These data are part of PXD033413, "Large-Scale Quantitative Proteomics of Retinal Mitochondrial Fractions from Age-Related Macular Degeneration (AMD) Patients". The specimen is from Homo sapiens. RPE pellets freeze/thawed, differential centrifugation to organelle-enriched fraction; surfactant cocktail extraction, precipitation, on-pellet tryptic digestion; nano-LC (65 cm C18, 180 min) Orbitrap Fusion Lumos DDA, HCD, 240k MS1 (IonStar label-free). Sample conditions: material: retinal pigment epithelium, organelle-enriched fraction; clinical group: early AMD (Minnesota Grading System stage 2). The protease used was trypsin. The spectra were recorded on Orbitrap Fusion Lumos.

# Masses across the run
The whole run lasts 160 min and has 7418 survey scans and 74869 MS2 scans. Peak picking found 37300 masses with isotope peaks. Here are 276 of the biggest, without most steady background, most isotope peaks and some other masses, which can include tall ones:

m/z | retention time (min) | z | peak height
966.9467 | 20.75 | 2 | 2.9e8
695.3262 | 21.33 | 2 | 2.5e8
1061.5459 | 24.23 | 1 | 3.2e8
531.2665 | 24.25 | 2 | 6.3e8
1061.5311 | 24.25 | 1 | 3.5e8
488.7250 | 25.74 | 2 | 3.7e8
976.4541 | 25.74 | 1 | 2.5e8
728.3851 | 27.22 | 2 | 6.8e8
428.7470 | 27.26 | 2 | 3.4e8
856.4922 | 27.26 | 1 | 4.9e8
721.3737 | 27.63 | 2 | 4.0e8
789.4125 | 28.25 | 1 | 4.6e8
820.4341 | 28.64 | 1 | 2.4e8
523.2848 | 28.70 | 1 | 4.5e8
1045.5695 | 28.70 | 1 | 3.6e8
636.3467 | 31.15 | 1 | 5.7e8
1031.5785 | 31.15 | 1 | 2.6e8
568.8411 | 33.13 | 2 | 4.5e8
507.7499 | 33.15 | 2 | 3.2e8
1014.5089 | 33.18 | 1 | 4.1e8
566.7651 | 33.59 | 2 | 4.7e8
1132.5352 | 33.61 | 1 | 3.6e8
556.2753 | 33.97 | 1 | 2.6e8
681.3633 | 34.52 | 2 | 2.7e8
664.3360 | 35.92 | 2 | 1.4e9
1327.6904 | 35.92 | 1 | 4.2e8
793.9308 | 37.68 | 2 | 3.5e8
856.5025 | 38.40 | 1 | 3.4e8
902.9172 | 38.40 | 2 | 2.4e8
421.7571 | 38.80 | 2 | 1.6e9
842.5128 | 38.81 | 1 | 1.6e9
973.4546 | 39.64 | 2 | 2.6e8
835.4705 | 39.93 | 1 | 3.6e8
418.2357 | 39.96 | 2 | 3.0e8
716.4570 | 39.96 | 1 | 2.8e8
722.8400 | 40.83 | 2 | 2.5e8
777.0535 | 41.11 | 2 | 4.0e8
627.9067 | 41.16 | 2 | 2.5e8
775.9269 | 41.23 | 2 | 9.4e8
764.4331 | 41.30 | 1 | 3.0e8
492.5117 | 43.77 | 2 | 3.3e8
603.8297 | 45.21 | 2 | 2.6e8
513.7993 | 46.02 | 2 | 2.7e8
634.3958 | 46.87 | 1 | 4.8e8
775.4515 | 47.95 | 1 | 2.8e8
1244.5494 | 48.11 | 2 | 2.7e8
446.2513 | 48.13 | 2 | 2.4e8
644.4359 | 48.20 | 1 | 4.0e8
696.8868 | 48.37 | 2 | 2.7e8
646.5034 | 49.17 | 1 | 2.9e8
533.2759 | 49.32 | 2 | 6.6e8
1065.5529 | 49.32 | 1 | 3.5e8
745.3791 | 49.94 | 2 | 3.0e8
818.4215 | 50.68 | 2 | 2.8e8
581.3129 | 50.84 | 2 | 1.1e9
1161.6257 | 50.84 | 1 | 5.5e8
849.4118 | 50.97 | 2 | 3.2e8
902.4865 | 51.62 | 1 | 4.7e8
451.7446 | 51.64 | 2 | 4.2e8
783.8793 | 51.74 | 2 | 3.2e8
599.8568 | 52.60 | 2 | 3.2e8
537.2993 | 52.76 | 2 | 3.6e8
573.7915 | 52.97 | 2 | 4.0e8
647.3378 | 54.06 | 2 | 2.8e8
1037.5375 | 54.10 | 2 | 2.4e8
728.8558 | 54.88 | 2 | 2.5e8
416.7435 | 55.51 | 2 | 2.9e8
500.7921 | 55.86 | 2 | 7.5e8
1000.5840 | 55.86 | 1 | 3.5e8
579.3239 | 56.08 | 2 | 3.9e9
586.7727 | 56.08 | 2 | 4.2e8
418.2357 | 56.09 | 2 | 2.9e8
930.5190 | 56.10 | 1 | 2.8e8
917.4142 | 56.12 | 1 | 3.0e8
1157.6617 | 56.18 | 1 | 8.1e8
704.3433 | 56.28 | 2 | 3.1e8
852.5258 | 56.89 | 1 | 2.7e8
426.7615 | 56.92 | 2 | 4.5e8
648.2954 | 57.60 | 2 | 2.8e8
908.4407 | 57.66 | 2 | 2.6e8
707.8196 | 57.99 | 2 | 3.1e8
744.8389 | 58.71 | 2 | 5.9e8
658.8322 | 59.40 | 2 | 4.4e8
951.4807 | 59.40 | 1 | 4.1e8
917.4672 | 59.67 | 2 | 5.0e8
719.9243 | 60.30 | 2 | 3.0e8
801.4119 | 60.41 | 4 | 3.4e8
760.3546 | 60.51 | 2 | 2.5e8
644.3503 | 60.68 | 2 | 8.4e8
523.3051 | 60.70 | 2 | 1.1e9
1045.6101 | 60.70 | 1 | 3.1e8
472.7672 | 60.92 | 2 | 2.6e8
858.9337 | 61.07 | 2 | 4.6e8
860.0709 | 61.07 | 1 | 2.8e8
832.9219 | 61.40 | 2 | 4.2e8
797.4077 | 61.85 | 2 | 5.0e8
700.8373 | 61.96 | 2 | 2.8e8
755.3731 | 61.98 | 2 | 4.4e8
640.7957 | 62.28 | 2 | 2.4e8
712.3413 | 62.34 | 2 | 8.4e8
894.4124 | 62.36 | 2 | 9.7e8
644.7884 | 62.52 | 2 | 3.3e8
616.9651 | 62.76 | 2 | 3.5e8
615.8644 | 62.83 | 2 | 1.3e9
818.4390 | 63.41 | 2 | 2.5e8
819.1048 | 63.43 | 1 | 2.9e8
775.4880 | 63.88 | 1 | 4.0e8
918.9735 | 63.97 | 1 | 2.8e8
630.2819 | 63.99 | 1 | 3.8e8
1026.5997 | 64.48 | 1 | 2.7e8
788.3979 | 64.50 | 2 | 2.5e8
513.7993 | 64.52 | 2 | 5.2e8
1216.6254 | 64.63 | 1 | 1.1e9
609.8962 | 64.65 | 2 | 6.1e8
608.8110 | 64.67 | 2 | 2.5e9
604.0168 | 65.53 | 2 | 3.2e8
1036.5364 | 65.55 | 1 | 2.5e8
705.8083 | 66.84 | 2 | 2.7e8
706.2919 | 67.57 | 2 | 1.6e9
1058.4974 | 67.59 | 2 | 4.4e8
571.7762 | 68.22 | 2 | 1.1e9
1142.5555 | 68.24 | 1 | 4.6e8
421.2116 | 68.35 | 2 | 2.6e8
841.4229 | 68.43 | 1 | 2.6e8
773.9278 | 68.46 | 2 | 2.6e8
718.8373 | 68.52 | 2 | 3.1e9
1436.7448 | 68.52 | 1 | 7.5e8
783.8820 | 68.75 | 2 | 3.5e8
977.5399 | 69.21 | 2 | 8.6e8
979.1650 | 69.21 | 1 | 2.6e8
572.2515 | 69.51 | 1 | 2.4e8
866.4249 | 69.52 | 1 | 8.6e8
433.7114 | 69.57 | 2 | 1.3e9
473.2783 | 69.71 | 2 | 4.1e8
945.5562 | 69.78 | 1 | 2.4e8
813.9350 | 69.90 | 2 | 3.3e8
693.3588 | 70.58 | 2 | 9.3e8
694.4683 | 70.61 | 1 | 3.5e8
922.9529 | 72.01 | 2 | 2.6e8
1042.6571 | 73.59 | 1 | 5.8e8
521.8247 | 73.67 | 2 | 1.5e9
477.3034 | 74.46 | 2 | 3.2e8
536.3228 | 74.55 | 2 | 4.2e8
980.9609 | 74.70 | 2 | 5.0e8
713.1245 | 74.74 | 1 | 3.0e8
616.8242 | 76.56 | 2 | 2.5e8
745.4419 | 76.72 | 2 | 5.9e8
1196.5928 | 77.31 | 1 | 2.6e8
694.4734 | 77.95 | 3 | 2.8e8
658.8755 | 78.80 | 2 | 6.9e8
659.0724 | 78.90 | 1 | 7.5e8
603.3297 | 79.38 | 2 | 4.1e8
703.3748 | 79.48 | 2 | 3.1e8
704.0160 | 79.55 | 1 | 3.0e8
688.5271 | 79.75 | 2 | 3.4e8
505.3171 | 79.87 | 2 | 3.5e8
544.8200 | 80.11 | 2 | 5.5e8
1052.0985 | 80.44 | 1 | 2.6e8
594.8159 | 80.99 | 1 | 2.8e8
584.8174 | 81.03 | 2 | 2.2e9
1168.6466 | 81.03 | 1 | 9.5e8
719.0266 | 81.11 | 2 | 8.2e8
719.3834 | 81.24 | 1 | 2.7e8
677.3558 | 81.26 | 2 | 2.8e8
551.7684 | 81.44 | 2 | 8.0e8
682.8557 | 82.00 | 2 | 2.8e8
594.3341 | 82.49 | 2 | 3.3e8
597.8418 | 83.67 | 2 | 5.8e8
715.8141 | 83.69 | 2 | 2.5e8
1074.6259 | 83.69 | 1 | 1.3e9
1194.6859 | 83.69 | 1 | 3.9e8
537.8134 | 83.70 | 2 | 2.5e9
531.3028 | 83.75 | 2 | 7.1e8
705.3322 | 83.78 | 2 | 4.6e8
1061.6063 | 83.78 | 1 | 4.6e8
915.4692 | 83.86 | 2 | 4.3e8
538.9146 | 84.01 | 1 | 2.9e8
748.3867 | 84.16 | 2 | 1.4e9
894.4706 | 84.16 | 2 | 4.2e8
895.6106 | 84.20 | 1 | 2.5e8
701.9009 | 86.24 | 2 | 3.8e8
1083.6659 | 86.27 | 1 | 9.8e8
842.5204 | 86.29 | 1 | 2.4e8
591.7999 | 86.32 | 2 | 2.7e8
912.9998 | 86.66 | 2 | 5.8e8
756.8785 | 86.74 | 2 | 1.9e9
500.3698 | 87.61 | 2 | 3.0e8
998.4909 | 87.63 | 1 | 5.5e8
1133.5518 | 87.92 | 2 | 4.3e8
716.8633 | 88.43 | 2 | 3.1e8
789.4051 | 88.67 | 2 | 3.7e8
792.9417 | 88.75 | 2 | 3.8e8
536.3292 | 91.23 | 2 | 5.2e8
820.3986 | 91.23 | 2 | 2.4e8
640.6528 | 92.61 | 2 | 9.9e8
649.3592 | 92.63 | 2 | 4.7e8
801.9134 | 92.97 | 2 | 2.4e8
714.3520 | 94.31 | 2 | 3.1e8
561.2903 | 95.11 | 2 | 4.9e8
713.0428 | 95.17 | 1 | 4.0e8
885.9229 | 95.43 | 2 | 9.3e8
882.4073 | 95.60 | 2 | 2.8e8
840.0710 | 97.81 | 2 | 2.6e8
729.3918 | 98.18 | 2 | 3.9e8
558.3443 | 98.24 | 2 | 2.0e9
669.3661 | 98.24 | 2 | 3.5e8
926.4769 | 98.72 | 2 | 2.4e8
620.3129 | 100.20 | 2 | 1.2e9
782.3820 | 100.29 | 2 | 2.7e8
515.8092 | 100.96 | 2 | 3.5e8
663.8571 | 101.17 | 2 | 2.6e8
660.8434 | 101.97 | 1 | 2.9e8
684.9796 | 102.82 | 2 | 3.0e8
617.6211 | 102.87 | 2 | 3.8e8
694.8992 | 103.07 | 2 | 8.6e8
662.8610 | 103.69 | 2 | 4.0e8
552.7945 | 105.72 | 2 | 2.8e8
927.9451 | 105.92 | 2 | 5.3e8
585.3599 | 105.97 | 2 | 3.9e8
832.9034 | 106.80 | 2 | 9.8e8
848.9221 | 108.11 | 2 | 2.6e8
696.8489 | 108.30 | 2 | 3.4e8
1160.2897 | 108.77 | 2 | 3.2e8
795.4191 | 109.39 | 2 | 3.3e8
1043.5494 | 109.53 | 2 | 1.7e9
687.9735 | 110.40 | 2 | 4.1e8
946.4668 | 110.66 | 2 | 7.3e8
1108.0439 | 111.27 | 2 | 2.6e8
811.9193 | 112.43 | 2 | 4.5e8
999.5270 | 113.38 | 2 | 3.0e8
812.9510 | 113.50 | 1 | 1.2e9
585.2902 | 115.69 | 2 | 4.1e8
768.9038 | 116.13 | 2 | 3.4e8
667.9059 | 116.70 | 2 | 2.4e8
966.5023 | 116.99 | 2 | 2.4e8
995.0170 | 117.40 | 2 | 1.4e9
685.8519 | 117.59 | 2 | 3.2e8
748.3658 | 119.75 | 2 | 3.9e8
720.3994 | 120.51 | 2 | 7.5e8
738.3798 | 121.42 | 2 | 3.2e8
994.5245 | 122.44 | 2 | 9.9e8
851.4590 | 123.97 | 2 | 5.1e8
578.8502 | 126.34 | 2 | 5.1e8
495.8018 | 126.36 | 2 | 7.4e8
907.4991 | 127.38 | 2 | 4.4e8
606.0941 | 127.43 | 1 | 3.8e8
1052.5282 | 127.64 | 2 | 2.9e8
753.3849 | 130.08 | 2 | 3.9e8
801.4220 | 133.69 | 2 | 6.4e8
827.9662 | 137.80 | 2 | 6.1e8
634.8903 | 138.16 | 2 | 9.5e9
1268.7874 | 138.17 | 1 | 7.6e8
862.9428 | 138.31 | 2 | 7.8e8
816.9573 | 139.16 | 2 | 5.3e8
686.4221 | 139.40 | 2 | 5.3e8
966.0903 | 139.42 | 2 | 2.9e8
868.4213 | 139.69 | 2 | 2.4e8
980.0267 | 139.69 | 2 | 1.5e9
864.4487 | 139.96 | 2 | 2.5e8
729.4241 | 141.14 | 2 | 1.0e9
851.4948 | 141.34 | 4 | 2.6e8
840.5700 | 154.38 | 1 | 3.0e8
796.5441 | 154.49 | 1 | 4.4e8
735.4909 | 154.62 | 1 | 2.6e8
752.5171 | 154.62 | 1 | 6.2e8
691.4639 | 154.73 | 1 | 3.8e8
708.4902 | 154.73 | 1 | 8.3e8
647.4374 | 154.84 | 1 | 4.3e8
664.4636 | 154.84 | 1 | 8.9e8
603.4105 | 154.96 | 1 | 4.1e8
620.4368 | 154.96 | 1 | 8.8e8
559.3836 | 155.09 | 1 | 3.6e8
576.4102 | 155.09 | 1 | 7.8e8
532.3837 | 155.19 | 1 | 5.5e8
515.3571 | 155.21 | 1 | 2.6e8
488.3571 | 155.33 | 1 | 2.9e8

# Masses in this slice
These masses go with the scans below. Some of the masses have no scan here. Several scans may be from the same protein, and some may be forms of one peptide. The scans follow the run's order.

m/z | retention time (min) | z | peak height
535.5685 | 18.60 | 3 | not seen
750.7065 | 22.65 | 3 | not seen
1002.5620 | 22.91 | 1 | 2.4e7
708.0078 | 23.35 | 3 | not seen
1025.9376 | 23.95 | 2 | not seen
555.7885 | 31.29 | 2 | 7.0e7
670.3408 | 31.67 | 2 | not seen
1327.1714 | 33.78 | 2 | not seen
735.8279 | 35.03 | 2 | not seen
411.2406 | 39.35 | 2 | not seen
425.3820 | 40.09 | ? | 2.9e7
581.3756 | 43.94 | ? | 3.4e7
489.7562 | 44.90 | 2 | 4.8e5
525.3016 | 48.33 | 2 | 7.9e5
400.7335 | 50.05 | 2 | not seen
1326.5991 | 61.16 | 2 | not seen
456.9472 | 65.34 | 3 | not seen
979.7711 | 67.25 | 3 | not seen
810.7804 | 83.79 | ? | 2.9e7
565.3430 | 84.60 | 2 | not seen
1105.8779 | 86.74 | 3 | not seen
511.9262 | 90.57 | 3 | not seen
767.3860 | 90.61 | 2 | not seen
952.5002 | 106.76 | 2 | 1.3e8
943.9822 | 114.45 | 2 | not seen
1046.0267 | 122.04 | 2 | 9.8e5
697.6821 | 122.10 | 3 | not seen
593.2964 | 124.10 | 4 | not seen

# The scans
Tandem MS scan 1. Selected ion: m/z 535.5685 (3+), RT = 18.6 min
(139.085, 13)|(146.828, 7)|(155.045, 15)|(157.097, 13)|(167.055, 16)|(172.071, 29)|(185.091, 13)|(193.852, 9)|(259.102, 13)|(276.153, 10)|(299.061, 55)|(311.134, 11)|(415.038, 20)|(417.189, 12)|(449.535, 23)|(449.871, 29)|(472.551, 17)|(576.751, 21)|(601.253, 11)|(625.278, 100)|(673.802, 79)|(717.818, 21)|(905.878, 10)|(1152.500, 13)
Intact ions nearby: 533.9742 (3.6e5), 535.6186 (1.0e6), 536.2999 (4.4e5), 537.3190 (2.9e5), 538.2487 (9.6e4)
Possible sequences: {"GNSPPSSGEAC[+57.0215]REEK": "90%"}
Source protein: N-alpha-acetyltransferase 10 (NAA10, P41227)
Peaks accounted for: y2 276.153; y10 1152.500; y10^2+ 576.751; y11^2+ 625.278; y12^2+ 673.802; y12^3+ 449.535; b2 172.071; b3 259.102; b2-17 155.045; internal SP-28 157.097; internal SP 185.091; y12^3+ 13C 449.871

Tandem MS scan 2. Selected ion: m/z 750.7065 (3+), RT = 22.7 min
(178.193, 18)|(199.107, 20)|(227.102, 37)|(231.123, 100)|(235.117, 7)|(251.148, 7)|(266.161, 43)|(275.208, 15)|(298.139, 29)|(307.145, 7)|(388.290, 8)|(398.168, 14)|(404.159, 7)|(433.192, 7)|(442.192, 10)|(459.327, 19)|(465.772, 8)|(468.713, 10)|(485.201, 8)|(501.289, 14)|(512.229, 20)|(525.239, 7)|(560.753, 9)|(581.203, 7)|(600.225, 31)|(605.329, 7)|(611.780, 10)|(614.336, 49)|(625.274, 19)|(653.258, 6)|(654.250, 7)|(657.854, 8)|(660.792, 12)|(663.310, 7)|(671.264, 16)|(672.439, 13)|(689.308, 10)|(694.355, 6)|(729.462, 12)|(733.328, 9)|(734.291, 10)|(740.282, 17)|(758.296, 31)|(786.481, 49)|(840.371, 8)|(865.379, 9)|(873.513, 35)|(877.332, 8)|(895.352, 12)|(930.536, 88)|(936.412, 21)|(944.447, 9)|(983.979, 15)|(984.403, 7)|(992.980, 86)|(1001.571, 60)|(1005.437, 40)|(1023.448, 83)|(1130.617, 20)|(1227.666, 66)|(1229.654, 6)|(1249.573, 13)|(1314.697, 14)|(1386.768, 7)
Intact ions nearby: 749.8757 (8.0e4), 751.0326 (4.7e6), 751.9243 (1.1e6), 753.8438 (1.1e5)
Possible sequences: {"KHPGGGESDASPEAGSGGGGVALKK": "99%"}
Source protein: Large neutral amino acids transporter small subunit 2 (SLC7A8, Q9UHI5)
Peaks accounted for: y2 275.208; y3 388.290; y4 459.327; y7 672.439; y8 729.462; y9 786.481; y10 873.513; y11 930.536; y11^2+ 465.772; y12 1001.571; y12^2+ 501.289; y13 1130.617; y14 1227.666; y14^2+ 614.336; y15 1314.697; y15^2+ 657.854; y22^2+ 944.447; y23^2+ 992.980; b2 266.161; b9 865.379; b9^2+ 433.192; b10 936.412; b10^2+ 468.713; b11 1023.448; b11^2+ 512.229; b12^2+ 560.753; b13^2+ 625.274; b14^2+ 660.792; b15^2+ 689.308; y14-18^2+ 605.329; y23-18^2+ 983.979; b8-17 733.328; b11-18 1005.437; internal PE-28 199.107; internal PE 227.102; internal HP 235.117; internal PEA 298.139; internal PGGGE 398.168; internal PEAGS 442.192; internal PGGGES 485.201

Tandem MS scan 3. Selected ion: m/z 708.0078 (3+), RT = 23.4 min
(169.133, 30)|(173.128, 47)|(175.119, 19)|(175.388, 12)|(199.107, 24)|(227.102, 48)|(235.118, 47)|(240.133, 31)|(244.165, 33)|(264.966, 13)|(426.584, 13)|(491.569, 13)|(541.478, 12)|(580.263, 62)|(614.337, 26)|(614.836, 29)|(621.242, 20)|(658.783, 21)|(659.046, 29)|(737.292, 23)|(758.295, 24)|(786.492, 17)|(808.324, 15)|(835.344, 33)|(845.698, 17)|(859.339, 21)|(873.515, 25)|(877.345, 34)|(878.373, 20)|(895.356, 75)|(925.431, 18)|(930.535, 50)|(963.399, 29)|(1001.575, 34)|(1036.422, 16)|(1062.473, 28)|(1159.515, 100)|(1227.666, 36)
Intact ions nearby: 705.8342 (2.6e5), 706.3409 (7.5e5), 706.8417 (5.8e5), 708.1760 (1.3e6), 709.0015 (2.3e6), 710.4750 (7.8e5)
Against scan 2, the neutral mass is about 128.10 Da lighter. The peaks in common include that scan's y9, y10, y11, y12, y14 and y14^2+. Shifted by that mass: that scan's b9 to 737.292 (b8 here), b10 to 808.324 (b9 here), b11 to 895.356 (b10 here).
Possible sequences: {"HPGGGESDASPEAGSGGGGVALKK": "90%"}
Source protein: Large neutral amino acids transporter small subunit 2 (SLC7A8, Q9UHI5)
Peaks accounted for: y9 786.492; y10 873.515; y11 930.535; y12 1001.575; y14 1227.666; y14^2+ 614.337; b2 235.118; b8 737.292; b9 808.324; b10 895.356; b10-18 877.345; y14^2+ 13C 614.836

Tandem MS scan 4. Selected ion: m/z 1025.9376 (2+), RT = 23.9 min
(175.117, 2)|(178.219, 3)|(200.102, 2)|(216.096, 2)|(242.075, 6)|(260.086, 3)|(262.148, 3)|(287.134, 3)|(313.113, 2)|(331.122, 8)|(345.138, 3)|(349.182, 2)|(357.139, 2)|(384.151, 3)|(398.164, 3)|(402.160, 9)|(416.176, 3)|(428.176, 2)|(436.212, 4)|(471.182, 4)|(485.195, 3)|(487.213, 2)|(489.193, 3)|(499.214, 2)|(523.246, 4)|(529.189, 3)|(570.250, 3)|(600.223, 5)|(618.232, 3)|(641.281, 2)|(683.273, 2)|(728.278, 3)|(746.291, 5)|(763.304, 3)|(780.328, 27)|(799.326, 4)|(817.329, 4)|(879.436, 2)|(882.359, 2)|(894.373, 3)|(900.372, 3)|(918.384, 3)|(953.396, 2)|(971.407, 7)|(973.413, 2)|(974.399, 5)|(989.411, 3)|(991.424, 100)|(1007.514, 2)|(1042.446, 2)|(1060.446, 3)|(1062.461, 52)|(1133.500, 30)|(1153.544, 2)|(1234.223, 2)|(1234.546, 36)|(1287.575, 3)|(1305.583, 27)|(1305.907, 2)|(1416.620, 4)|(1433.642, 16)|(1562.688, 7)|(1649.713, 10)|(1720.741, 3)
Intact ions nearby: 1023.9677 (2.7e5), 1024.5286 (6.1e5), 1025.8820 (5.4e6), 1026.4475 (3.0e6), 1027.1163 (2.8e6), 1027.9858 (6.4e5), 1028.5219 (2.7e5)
Possible sequences: {"DSGAASEQATAAPNPC[+57.0215]SSSSR": "99%"}
Source protein: Lipase maturation factor 2 (LMF2, Q9BU23)
Peaks accounted for: y1 175.117; y2 262.148; y3 349.182; y4 436.212; y5 523.246; y6 683.273; y7 780.328; y8 894.373; y9 991.424; y10 1062.461; y11 1133.500; y12 1234.546; y13 1305.583; y14 1433.642; y15 1562.688; y16 1649.713; y17 1720.741; b3 260.086; b4 331.122; b5 402.160; b6 489.193; b7 618.232; b8 746.291; b9 817.329; b10 918.384; b11 989.411; b12 1060.446; y7-17 763.304; y9-18 973.413; y9-17 974.399; y13-18 1287.575; y14-17 1416.620; b3-18 242.075; b4-18 313.113; b5-18 384.151; b6-18 471.182; b7-18 600.223; b8-18 728.278; b9-18 799.326; b10-18 900.372; b11-18 971.407; b12-18 1042.446; internal QA 200.102; internal SGA 216.096; internal SGAA 287.134; internal SEQ 345.138; internal ASEQ 416.176

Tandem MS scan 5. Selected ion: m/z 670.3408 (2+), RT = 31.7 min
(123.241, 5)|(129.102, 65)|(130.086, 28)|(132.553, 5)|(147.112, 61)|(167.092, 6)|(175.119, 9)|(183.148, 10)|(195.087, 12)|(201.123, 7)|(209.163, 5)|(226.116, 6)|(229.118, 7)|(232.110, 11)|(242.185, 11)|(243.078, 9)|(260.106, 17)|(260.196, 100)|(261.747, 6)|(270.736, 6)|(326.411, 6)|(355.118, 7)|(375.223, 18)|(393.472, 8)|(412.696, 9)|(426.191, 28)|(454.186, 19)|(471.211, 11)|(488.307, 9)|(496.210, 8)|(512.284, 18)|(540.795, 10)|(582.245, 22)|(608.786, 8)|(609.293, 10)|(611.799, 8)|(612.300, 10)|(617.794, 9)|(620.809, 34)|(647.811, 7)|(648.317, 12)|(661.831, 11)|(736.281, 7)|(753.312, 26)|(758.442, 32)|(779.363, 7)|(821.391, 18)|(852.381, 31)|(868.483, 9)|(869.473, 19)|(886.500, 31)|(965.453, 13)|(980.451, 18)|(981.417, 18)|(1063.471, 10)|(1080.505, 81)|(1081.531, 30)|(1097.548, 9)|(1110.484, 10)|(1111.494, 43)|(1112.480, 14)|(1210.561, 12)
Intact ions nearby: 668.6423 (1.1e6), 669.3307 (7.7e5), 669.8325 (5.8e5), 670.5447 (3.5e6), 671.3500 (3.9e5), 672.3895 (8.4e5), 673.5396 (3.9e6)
Possible sequences: {"VC[+57.0215]GHQGNVLDIK": "99%"}
Source protein: Coronin-2B (CORO2B, Q9UQ03)
Peaks accounted for: y1 147.112; y2 260.196; y3 375.223; y4 488.307; y7 758.442; y8 886.500; y9^2+ 512.284; y10^2+ 540.795; y11^2+ 620.809; b2 260.106; b4 454.186; b5 582.245; b7 753.312; b8 852.381; b9 965.453; b10 1080.505; y1-18 129.102; y1-17 130.086; y2-18 242.185; y8-18 868.483; y8-17 869.473; y11-18^2+ 611.799; y11-17^2+ 612.300; b7-17 736.281; b10-17 1063.471; a2 232.110; a4 426.191; precursor-17^2+ 661.831; internal GH-28 167.092; internal GH 195.087; internal LD-28 201.123; internal LD 229.118; internal C[+57.0215]GH 355.118

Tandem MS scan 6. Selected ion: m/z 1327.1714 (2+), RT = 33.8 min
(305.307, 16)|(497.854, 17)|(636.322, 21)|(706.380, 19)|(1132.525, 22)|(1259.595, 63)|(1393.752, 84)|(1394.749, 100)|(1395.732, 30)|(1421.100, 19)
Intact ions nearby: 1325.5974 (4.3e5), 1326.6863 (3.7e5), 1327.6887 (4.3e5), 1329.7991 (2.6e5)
Possible sequences: {"EMVTQAQQEITVQQLMAHLDAIR": "60%"}
Source protein: Coiled-coil domain-containing protein 90B, mitochondrial (CCDC90B, Q9GZT6), if the peptide is right
Peaks accounted for: y12 1394.749; b11 1259.595

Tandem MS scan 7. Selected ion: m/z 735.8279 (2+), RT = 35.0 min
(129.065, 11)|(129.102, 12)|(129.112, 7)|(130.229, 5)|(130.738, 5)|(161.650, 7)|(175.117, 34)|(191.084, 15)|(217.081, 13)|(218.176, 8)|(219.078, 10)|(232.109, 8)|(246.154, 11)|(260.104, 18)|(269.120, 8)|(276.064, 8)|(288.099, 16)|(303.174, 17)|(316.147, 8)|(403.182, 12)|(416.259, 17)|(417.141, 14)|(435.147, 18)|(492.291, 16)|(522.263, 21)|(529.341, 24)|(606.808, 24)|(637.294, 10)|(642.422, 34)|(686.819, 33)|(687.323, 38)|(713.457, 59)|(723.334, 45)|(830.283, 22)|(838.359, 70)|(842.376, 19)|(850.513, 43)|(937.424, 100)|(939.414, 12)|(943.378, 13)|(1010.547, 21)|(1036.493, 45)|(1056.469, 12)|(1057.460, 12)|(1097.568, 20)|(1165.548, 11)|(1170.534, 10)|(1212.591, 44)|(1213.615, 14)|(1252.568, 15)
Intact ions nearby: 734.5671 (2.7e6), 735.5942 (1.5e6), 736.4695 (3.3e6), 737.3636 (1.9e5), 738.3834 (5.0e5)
Possible sequences: {"MSSEVVDSNPYSR": "99%"}
Source protein: Ubiquitin-like modifier-activating enzyme 5 (UBA5, Q9GZZ9)
Peaks accounted for: y1 175.117; y4 522.263; y6 723.334; y7 838.359; y8 937.424; y9 1036.493; y10 1165.548; y11 1252.568; b2 219.078; b4 435.147; b3-18 288.099; b4-18 417.141; a2 191.084; internal SEV 316.147; imm R 129.112

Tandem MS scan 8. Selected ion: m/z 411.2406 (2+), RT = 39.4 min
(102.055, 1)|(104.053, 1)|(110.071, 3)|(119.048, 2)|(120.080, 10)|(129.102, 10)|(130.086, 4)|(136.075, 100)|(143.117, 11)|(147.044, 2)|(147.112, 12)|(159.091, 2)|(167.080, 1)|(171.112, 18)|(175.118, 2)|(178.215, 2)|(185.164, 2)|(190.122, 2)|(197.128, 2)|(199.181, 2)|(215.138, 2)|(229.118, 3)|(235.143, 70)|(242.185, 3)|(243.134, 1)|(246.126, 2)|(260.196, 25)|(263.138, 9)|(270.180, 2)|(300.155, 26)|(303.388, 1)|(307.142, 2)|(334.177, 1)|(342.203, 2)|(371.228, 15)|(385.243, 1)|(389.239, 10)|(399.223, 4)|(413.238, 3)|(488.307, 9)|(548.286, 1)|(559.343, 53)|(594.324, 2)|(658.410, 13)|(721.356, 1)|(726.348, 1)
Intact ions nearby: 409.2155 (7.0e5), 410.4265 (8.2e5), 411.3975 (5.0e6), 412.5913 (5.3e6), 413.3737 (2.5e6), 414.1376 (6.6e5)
Possible sequences: {"YVAVELK": "99%"}
Source protein: Protein canopy homolog 3 (CNPY3, Q9BT09)
Peaks accounted for: y1 147.112; y2 260.196; y3 389.239; y4 488.307; y5 559.343; y6 658.410; b2 263.138; b3 334.177; y1-18 129.102; y1-17 130.086; y2-18 242.185; y3-18 371.228; a2 235.143; internal VA-28 143.117; internal VA 171.112; internal EL-28 215.138; internal VE 229.118; internal EL 243.134; internal VAV 270.180; internal AVE 300.155; internal VEL 342.203; internal VAVE 399.223; internal AVEL 413.238; imm E 102.055; imm Y 136.075

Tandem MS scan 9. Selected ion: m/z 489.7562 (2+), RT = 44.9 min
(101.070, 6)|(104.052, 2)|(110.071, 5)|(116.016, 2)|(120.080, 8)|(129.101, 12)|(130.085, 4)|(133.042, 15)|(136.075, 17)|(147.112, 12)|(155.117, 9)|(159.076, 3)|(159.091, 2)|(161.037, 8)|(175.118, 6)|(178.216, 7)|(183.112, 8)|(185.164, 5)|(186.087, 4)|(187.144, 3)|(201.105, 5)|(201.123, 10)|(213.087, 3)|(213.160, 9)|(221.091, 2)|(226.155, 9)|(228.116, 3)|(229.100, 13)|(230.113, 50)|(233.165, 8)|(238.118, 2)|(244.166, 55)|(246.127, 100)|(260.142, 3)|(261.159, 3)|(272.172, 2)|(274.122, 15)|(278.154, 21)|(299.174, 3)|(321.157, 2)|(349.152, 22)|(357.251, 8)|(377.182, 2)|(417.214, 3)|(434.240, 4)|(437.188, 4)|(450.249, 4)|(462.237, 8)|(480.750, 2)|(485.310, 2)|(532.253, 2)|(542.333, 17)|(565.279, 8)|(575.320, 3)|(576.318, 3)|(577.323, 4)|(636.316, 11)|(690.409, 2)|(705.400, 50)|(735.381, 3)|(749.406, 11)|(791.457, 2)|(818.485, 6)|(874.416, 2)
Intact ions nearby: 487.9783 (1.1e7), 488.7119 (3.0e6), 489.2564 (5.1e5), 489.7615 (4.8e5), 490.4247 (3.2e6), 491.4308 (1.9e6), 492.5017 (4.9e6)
Possible sequences: {"C[+57.0215]LYGQLPK": "99%"}
Source protein: Glutathione S-transferase P (GSTP1, P09211)
Peaks accounted for: y1 147.112; y2 244.166; y3 357.251; y4 485.310; y5 542.333; y6 705.400; y7 818.485; b2 274.122; b3 437.188; y1-18 129.101; y1-17 130.085; y2-18 226.155; a1 133.042; a2 246.127; precursor-18^2+ 480.750; internal GQ 186.087; internal YG 221.091; internal GQL 299.174; internal YGQ 349.152; internal LYGQ 462.237; imm Q 101.070; imm Y 136.075

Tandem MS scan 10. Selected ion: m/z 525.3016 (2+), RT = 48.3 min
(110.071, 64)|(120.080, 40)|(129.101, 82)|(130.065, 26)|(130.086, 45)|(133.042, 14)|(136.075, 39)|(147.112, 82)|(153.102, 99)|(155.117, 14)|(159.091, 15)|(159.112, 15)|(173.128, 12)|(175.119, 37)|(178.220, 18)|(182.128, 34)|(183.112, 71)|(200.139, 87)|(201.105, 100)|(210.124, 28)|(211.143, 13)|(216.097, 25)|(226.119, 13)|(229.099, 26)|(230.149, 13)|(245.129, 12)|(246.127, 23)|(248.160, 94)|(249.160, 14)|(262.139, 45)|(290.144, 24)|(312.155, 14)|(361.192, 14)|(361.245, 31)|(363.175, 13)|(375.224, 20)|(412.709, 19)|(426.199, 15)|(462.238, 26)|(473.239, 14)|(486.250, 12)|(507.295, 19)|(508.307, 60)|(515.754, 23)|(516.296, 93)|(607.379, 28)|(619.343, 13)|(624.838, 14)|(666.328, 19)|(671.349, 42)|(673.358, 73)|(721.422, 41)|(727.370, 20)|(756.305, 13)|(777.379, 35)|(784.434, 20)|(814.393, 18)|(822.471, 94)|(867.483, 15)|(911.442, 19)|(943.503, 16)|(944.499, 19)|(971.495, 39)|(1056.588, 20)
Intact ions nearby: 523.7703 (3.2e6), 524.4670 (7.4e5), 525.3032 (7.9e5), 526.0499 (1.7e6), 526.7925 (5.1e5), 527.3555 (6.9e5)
Possible sequences: {"QVTNVFITK": "99%"}
Source protein: Ectonucleotide pyrophosphatase/phosphodiesterase family member 5 (ENPP5, Q9UJA9)
Peaks accounted for: y1 147.112; y2 248.160; y3 361.245; y4 508.307; y5 607.379; y6 721.422; y7 822.471; y1-18 129.101; y1-17 130.086; y2-18 230.149; b2-18 210.124; b3-17 312.155; b4-17 426.199; b6-18 671.349; b7-18 784.434; a2 200.139; precursor-18^2+ 516.296; imm F 120.080

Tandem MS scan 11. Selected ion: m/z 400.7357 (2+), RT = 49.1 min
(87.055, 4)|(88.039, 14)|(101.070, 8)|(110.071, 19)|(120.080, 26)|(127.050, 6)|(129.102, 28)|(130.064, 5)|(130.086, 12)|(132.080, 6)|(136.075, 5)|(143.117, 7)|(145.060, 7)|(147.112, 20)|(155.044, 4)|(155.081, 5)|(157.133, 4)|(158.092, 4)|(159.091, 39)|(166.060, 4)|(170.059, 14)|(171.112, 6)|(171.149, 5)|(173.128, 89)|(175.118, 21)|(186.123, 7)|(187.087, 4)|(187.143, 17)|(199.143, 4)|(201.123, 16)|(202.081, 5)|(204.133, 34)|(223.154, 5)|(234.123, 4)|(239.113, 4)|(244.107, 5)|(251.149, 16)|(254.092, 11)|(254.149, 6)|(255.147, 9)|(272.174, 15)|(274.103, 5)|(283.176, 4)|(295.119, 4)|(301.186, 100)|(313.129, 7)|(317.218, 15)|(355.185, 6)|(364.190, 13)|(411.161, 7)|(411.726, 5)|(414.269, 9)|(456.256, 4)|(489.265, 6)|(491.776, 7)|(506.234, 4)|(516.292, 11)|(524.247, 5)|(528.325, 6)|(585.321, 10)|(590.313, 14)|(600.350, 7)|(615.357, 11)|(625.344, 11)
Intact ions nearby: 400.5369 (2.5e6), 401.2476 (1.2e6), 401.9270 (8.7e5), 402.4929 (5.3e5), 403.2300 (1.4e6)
Possible sequences: {"TVWLPGK": "99%"}
Source protein: Protein transport protein Sec16A (SEC16A, O15027)
Peaks accounted for: y1 147.112; y2 204.133; y3 301.186; y4 414.269; y5 600.350; b2 201.123; y1-18 129.102; y1-17 130.086; y2-18 186.123; y3-18 283.176; a2 173.128; internal PG 155.081; imm W 159.091

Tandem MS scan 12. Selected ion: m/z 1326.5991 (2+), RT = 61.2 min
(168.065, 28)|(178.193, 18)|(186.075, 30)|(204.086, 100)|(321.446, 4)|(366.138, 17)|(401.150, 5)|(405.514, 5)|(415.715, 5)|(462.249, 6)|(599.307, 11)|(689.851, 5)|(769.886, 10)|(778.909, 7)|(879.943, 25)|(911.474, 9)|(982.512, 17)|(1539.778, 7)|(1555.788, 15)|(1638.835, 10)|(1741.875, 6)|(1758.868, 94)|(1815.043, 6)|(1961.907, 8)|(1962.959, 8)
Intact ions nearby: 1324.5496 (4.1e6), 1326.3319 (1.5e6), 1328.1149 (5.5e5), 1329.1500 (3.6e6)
Possible sequences: {"SAN[+1095.3966]STLAQALHWTR as its M+1 isotope": "90%"}
Source protein: Lipase maturation factor 2 (LMF2, Q9BU23)
Peaks accounted for: y3 462.249; y4 599.307; y7 911.474; y8 982.512; ox HexNAc-2H2O 168.065; ox HexNAc-H2O 186.075; ox HexNAc 204.086; ox HexHexNAc 366.138; Y1^2+ 879.943; Y0 1555.788; Y1 1758.868

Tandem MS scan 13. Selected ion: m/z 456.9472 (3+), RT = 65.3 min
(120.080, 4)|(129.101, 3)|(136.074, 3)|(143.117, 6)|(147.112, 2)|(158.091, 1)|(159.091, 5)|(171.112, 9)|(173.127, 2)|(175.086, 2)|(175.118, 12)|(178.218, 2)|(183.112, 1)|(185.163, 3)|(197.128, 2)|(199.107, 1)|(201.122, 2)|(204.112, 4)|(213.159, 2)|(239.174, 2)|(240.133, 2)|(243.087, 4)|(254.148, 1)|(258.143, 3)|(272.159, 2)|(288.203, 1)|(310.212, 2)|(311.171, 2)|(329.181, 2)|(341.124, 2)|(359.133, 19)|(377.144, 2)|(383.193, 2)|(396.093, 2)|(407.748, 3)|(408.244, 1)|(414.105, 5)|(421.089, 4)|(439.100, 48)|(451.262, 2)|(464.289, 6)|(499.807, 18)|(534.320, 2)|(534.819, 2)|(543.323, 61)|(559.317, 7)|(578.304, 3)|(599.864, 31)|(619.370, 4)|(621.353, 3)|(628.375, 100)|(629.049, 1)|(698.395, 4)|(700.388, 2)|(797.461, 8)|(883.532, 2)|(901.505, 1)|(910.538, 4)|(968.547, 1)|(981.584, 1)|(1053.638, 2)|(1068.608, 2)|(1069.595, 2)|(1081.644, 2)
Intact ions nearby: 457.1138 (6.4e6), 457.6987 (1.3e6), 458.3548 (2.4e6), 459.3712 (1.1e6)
Possible sequences: {"LGLSAIVRPSSIR": "99%"}
Source protein: Phosphatidate cytidylyltransferase, mitochondrial (TAMM41, Q96BW9)
Peaks accounted for: y1 175.118; y2 288.203; y5 559.317; y7^2+ 407.748; y8^2+ 464.289; y9^2+ 499.807; y10^2+ 543.323; y11^2+ 599.864; y12^2+ 628.375; b2 171.112; b11 1081.644; y1-17 158.091; y6-17 698.395; y7-17 797.461; y8-17 910.538; y9-17 981.584; y10-17 1068.608; y10-18^2+ 534.320; y12-18^2+ 619.370; a2 143.117; a11 1053.638; internal LS-28 173.127; internal LS-18 183.112; internal IV-28 185.163; internal LS 201.122; internal IV 213.159; internal GLS-18 240.133; internal LSA-18 254.148; internal GLS 258.143; internal LSA 272.159; internal GLSA 329.181; y10-18^2+ 13C 534.819

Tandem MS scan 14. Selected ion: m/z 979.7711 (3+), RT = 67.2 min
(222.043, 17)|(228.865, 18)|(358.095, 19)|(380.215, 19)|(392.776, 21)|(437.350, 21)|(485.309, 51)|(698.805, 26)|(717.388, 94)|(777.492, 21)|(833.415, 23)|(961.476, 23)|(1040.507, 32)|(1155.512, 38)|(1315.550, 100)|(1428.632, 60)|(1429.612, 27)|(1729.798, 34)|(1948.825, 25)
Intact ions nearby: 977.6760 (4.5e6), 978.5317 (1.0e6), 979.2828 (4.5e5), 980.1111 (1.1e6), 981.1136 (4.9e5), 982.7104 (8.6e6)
Possible sequences: {"ENHYRPPGSPTC[+57.0215]LLC[+57.0215]DC[+57.0215]YPTGSLSR": "60%"}
Source protein: Cadherin EGF LAG seven-pass G-type receptor 2 (CELSR2, Q9HCU4), if the peptide is right
Peaks accounted for: y7 717.388; y10 1155.512; y11 1315.550; y12 1428.632; b12^2+ 698.805

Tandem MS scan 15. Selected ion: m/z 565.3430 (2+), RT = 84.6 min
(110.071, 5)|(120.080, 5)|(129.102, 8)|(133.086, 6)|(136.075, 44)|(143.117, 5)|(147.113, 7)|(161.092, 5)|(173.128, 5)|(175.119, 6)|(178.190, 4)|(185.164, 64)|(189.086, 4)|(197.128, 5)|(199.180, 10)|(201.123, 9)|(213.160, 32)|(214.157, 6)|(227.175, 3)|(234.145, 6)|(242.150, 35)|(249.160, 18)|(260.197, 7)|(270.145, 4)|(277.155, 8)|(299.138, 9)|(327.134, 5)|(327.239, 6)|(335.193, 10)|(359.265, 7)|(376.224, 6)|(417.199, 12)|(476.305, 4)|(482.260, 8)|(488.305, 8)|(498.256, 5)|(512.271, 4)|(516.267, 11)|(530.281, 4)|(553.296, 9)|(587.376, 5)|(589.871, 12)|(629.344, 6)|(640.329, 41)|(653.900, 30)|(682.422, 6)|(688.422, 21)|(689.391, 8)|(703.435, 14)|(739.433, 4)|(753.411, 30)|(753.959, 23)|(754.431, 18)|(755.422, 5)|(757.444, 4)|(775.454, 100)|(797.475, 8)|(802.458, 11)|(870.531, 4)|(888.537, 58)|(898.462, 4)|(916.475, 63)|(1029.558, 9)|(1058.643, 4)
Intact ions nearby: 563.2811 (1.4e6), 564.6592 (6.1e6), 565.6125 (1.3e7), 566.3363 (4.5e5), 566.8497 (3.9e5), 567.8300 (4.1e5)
Possible sequences: {"AGIISTVEVLK": "99%"}
Source protein: Puromycin-sensitive aminopeptidase (NPEPPS, P55786)
Peaks accounted for: y1 147.113; y2 260.197; y3 359.265; y4 488.305; y5 587.376; y6 688.422; y7 775.454; y8 888.537; y10 1058.643; b3 242.150; y1-18 129.102; y7-18 757.444; y8-18 870.531; b8-18 753.411; a3 214.157; internal STVE 417.199
Another precursor seems to contribute: VLYLSAFTSK, 2+, precursor 564.82. Ions: b2 213.160; y2 234.145; y3 335.193; b3 376.224; y4 482.260; y5 553.296; y6 640.329; y8 916.475; y9 1029.558

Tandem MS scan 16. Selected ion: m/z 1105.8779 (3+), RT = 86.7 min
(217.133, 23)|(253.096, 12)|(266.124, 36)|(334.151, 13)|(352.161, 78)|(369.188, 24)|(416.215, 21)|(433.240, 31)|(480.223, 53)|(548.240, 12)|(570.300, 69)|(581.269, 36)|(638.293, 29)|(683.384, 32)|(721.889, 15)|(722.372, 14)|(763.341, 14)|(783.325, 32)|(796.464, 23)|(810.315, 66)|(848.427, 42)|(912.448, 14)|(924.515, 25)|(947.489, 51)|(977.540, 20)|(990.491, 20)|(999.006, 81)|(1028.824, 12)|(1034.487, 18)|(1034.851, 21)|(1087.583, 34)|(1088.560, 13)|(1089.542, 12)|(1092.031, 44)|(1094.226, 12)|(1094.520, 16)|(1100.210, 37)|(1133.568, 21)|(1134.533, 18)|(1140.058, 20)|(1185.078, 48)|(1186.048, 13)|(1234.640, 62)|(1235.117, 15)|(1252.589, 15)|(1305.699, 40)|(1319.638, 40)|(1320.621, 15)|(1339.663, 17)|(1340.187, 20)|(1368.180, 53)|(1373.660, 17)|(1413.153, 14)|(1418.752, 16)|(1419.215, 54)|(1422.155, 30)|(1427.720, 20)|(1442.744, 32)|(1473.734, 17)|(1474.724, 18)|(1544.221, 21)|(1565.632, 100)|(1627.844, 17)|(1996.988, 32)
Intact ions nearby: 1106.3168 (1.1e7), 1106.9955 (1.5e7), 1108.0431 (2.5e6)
Possible sequences: {"VDHQTGPIVWGEPGTNGQHAFYQLIHQGTK": "99%"}
Source protein: Glucose-6-phosphate isomerase (GPI, P06744)
Peaks accounted for: y4 433.240; y5 570.300; y6 683.384; y7 796.464; y8 924.515; y9 1087.583; y10 1234.640; y11 1305.699; y12 1442.744; y12^2+ 721.889; y14 1627.844; y18 1996.988; y18^2+ 999.006; y20^2+ 1092.031; y21^2+ 1185.078; y24^2+ 1339.663; y25^2+ 1368.180; b3 352.161; b4 480.223; b5 581.269; b6 638.293; b8 848.427; b9 947.489; b10 1133.568; b12 1319.638; b14 1473.734; b25^2+ 1373.660; y4-17 416.215; y18-17^2+ 990.491; b3-18 334.151; precursor-17^3+ 1100.210; internal HQ 266.124; b14 13C 1474.724

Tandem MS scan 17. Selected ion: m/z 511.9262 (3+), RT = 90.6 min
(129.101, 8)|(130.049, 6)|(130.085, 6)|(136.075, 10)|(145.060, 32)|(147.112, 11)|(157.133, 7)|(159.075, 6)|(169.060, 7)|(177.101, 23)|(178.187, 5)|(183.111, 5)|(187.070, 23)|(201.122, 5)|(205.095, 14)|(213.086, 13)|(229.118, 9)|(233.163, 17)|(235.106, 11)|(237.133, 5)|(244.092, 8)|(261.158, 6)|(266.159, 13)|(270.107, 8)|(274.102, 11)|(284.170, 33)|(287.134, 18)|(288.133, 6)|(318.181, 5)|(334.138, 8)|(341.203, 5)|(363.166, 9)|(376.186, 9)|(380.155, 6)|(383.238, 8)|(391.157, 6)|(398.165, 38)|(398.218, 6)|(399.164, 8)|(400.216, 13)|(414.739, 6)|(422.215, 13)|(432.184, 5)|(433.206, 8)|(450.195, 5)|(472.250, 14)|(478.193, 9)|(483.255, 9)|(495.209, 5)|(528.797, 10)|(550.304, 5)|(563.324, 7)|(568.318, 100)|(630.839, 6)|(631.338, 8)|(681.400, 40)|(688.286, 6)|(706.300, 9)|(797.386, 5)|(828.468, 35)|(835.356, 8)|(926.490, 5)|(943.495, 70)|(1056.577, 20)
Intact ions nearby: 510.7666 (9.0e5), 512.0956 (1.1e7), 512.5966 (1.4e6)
Possible sequences: {"SGEGFIDFIGQVHK": "99%"}
Source protein: Receptor-type tyrosine-protein phosphatase S (PTPRS, Q13332) (or a close relative)
Peaks accounted for: y1 147.112; y2 284.170; y3 383.238; y5 568.318; y6 681.400; y6^2+ 341.203; y7 828.468; y7^2+ 414.739; y8 943.495; y8^2+ 472.250; y9 1056.577; y9^2+ 528.797; y11^2+ 630.839; b2 145.060; b3 274.102; b5 478.193; b7 706.300; y1-18 129.101; y1-17 130.085; y2-18 266.159; b7-18 688.286; b8-18 835.356; a5 450.195; internal GE-28 159.075; internal GE-18 169.060; internal GF-28 177.101; internal GE 187.070; internal ID-28 201.122; internal GF 205.095; internal ID 229.118; internal FI-28 233.163; internal VH 237.133; internal GEG 244.092; internal FI 261.158; internal GFI 318.181; internal EGF 334.138; internal FID 376.186; internal GEGF 391.157; internal GQVH 422.215; internal GFID 433.206; y11^2+ 13C 631.338

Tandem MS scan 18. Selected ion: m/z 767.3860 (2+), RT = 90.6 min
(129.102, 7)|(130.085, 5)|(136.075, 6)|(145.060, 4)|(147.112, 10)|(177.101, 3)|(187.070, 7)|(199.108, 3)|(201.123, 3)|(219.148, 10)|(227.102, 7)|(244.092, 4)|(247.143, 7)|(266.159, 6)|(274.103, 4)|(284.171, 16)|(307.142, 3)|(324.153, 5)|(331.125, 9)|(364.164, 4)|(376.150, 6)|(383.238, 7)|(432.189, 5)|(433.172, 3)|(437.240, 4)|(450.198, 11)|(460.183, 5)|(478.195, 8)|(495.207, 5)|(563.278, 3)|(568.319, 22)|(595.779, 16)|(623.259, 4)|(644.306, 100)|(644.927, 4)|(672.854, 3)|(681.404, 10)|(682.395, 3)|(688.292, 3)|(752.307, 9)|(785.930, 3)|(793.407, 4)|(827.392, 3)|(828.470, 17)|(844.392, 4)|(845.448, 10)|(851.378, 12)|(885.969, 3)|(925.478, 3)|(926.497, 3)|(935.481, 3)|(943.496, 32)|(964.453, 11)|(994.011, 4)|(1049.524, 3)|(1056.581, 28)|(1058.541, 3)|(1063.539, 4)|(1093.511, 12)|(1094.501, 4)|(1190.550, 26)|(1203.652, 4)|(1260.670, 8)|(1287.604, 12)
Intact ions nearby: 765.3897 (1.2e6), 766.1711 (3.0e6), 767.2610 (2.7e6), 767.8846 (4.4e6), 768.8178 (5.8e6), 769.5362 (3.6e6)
Same neutral mass as scan 17, in a different charge state and at about the same time. Shared peaks include that scan's y1, y2, y3, y5, y6, y7, y8 and y9.
Possible sequences: {"SGEGFIDFIGQVHK": "99%"}
Source protein: Receptor-type tyrosine-protein phosphatase S (PTPRS, Q13332) (or a close relative)
Peaks accounted for: y1 147.112; y2 284.171; y3 383.238; y5 568.319; y6 681.404; y7 828.470; y8 943.496; y9 1056.581; y10 1203.652; y11 1260.670; b2 145.060; b3 274.103; b4 331.125; b5 478.195; y1-18 129.102; y1-17 130.085; y2-18 266.159; y8-18 925.478; b5-18 460.183; b7-18 688.292; a5 450.198; internal GEG 244.092
Another precursor seems to contribute: VFPPEIVEQMGC[+57.0215]K, 2+, precursor 767.37. Ions: b2 247.143; y2 307.142; y3 364.164; y4 495.207; y5 623.259; y6 752.307; y7 851.378; y8 964.453; y10 1190.550; y11 1287.604

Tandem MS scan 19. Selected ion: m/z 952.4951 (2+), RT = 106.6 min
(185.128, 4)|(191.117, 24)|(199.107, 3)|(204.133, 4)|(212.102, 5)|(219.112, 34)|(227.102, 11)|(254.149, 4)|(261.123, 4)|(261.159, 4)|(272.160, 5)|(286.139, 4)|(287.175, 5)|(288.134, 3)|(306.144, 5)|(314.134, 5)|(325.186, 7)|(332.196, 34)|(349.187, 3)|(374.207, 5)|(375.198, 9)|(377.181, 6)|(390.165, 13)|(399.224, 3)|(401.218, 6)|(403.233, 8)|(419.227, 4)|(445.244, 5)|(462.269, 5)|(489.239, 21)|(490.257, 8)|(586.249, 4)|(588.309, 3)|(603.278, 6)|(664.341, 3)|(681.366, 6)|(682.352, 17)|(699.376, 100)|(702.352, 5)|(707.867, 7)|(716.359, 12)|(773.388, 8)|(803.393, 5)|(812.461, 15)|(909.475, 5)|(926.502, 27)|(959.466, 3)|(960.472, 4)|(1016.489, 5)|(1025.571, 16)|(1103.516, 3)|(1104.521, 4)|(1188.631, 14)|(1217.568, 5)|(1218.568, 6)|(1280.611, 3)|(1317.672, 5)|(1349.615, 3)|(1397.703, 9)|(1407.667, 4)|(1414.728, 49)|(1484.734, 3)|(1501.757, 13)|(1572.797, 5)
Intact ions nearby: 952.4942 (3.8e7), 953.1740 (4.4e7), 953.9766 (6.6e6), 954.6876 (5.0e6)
Possible sequences: {"AFLASPEYVNLPINGNGK": "99%"}
Source protein: Glutathione S-transferase P (GSTP1, P09211)
Peaks accounted for: y2 204.133; y4 375.198; y5 489.239; y7 699.376; y8 812.461; y9 926.502; y10 1025.571; y11 1188.631; y12 1317.672; y13 1414.728; y13^2+ 707.867; y14 1501.757; y15 1572.797; b2 219.112; b3 332.196; b4 403.233; b7 716.359; y7-17 682.352; y9-17 909.475; y13-17 1397.703; y14-17 1484.734; b9-18 960.472; a2 191.117; internal LA 185.128; internal PE-28 199.107; internal PE 227.102; internal LAS-18 254.149; internal FL 261.159; internal LAS 272.160; internal SPE 314.134; internal NLP 325.186; internal YVN 377.181; internal PEY 390.165; internal FLAS 419.227; internal PEYVN 603.278
Another precursor seems to contribute: GDLIILDHDTGEQVMNSGWANGINER, 3+, precursor 952.11. Ions: b3 286.139; b4 399.224; y5 588.309; y6 702.352; y7 773.388; y8 959.466; y9 1016.489; y10 1103.516; y11 1217.568; b13 1407.667

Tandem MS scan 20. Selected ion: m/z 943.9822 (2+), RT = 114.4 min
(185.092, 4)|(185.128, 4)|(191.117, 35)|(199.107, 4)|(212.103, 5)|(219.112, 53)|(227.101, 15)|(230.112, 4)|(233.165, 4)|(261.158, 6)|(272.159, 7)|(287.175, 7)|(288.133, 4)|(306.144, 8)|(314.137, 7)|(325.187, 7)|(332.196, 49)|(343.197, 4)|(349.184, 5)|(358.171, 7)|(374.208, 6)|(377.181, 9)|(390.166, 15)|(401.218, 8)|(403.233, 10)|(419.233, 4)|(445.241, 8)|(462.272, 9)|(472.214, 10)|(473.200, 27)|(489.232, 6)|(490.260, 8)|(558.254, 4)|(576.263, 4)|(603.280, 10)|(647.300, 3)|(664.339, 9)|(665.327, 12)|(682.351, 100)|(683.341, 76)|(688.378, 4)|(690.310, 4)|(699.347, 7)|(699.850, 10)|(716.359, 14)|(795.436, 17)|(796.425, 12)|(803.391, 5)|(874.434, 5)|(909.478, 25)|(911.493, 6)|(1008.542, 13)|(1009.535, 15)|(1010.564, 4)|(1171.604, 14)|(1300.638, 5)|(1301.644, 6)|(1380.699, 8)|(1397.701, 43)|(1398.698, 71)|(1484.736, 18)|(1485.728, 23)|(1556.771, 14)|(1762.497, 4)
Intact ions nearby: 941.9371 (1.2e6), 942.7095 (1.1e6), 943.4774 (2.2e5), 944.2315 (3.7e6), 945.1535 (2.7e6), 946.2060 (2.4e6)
Against scan 19, this peptide measures about 17.03 Da lighter. Recurring here: scan 19's b2, b3, b4 and b7. Shifted by that mass: that scan's y4 to 358.171, y5 to 472.214, y7 to 682.351, y8 to 795.436, y9 to 909.478.
Possible sequences: {"AFLASPEYVNLPINGN[-17.0265]GK": "60%", "AFLASPEYVNLPIN[-17.0265]GNGK": "10%"}
Source protein: Glutathione S-transferase P (GSTP1, P09211), if the peptide is right
Peaks accounted for (top candidate): y4 358.171; y5 472.214; y7 682.351; y8 795.436; y9 909.478; y10 1008.542; y11 1171.604; y12 1300.638; y13 1397.701; y13^2+ 699.347; y14 1484.736; b2 219.112; b3 332.196; b4 403.233; b5 490.260; b7 716.359; y7-17 665.327; a2 191.117; a5 462.272; internal SP 185.092; internal LA 185.128; internal PE-28 199.107; internal PE 227.101; internal FL-28 233.165; internal FL 261.158; internal LAS 272.159; internal SPE 314.137; internal NLP 325.187; internal YVN 377.181; internal PEY 390.166; internal PEYV 489.232; internal PEYVN 603.280; y13^2+ 13C 699.850; y12 13C 1301.644; y13 13C 1398.698; y14 13C 1485.728

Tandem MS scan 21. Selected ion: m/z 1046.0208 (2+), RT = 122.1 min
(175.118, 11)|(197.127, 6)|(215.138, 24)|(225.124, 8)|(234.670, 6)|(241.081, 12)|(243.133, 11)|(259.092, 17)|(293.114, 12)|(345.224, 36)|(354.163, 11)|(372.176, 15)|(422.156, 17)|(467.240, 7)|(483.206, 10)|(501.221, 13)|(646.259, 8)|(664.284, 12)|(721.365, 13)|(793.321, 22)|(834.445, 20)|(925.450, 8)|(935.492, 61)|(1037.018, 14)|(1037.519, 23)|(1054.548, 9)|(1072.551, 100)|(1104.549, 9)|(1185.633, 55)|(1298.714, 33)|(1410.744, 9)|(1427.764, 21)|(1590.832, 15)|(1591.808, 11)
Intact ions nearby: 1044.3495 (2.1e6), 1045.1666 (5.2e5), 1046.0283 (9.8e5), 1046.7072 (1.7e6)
Possible sequences: {"EIEEYELLHTLNFDAVR": "99%"}
Source protein: Phospholipid-transporting ATPase IG (ATP11C, Q8NB49)
Peaks accounted for: y1 175.118; y3 345.224; y6 721.365; y7 834.445; y8 935.492; y9 1072.551; y10 1185.633; y11 1298.714; y12 1427.764; y13 1590.832; b2 243.133; b3 372.176; b4 501.221; b5 664.284; b6 793.321; y9-18 1054.548; y12-17 1410.744; b2-18 225.124; b3-18 354.163; b4-18 483.206; a2 215.138; precursor-18^2+ 1037.018; precursor-17^2+ 1037.519; internal EE-18 241.081; internal EE 259.092; internal EY 293.114; internal EEY 422.156

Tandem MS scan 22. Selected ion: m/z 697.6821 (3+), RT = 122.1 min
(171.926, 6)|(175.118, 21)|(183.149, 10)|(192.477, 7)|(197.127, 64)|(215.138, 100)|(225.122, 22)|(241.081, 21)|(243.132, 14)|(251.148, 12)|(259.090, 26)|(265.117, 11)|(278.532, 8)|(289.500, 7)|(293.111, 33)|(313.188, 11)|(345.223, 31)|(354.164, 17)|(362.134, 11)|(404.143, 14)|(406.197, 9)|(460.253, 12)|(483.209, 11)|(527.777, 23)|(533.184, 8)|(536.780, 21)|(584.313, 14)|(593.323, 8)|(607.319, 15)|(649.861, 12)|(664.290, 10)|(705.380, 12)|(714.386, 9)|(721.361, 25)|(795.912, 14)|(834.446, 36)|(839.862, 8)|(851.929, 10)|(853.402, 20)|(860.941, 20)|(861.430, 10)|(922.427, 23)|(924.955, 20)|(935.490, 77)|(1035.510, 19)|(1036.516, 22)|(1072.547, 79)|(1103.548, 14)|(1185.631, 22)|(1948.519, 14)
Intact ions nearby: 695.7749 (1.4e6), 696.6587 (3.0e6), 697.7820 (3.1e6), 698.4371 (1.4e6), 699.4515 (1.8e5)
The same neutral mass as scan 21, at another charge and at about the same time. Shared peaks include scan 21's b5, y1, y3, y6, y7, y8, y9 and y10.
Possible sequences: {"EIEEYELLHTLNFDAVR": "99%"}
Source protein: Phospholipid-transporting ATPase IG (ATP11C, Q8NB49)
Peaks accounted for: y1 175.118; y3 345.223; y4 460.253; y5 607.319; y6 721.361; y7 834.446; y8 935.490; y9 1072.547; y9^2+ 536.780; y10 1185.631; y10^2+ 593.323; y11^2+ 649.861; y12^2+ 714.386; y13^2+ 795.912; y15^2+ 924.955; b2 243.132; b5 664.290; y9-18^2+ 527.777; y10-18^2+ 584.313; y12-18^2+ 705.380; y14-17^2+ 851.929; b2-18 225.122; b3-18 354.164; b4-18 483.209; a2 215.138; internal EE-18 241.081; internal LH 251.148; internal EE 259.090; internal EY-28 265.117; internal EY 293.111; internal YEL 406.197

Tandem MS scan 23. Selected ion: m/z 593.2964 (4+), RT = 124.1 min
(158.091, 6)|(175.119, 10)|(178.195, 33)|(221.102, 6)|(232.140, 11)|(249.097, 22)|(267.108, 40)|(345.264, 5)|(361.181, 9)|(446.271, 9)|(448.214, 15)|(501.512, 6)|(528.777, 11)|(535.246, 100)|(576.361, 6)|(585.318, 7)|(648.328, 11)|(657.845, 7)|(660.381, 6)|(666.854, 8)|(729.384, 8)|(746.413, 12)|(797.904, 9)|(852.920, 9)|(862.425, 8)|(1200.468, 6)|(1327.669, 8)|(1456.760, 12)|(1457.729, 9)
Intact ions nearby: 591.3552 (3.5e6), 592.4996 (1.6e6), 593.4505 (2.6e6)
Possible sequences: {"EHPSLELLHLYFNELSSEGR": "99%"}
Source protein: NLR family member X1 (NLRX1, Q86UT6)
Peaks accounted for: y1 175.119; y2 232.140; y3 361.181; y4 448.214; y5 535.246; y6 648.328; b2 267.108; b9^2+ 528.777; b10^2+ 585.318; b11^2+ 666.854; y1-17 158.091; b2-18 249.097; b11-18^2+ 657.845; b14-18^2+ 852.920

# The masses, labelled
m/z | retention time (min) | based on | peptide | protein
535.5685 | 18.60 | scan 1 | GNSPPSSGEAC[+57.0215]REEK | NAA10
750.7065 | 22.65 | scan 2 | KHPGGGESDASPEAGSGGGGVALKK | SLC7A8
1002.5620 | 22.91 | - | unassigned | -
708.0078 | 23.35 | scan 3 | HPGGGESDASPEAGSGGGGVALKK | SLC7A8
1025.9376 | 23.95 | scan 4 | DSGAASEQATAAPNPC[+57.0215]SSSSR | LMF2
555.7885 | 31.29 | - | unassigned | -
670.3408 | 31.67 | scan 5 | VC[+57.0215]GHQGNVLDIK | CORO2B
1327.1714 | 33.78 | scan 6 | EMVTQAQQEITVQQLMAHLDAIR (uncertain) | CCDC90B, if the peptide is right
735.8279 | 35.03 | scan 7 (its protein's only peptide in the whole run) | MSSEVVDSNPYSR | UBA5 (rests on one peptide)
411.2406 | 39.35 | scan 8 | YVAVELK | CNPY3
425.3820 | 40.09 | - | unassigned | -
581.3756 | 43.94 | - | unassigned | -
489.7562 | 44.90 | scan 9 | C[+57.0215]LYGQLPK | GSTP1
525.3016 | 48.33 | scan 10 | QVTNVFITK | ENPP5
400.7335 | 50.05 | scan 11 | TVWLPGK | SEC16A
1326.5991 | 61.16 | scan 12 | SAN[+1095.3966]STLAQALHWTR as its M+1 isotope | LMF2
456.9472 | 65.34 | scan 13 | LGLSAIVRPSSIR | TAMM41
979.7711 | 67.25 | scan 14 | ENHYRPPGSPTC[+57.0215]LLC[+57.0215]DC[+57.0215]YPTGSLSR (uncertain) | CELSR2, if the peptide is right
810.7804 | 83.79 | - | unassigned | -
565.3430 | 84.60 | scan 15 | AGIISTVEVLK | NPEPPS
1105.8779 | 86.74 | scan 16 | VDHQTGPIVWGEPGTNGQHAFYQLIHQGTK | GPI
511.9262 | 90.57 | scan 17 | SGEGFIDFIGQVHK | PTPRS (or a close relative)
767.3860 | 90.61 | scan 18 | SGEGFIDFIGQVHK | PTPRS (or a close relative)
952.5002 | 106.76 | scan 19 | AFLASPEYVNLPINGNGK | GSTP1
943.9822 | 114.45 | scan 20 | AFLASPEYVNLPINGN[-17.0265]GK (uncertain) | GSTP1, if the peptide is right
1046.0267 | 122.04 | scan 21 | EIEEYELLHTLNFDAVR | ATP11C
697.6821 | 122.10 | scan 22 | EIEEYELLHTLNFDAVR | ATP11C
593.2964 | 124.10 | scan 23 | EHPSLELLHLYFNELSSEGR | NLRX1

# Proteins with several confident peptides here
- Scans 2 and 3: 2 peptides of Large neutral amino acids transporter small subunit 2 (SLC7A8, Q9UHI5). These scans cover residues 14-38 of its 535 residues.
- Scans 4 and 12: 2 peptides of Lipase maturation factor 2 (LMF2, Q9BU23). These scans cover residues 614-627 and 681-701 of its 707 residues.
- Scans 9 and 19: 2 peptides of Glutathione S-transferase P (GSTP1, P09211). These scans cover residues 48-55 and 192-209 of its 210 residues. Scan 20 may belong here too.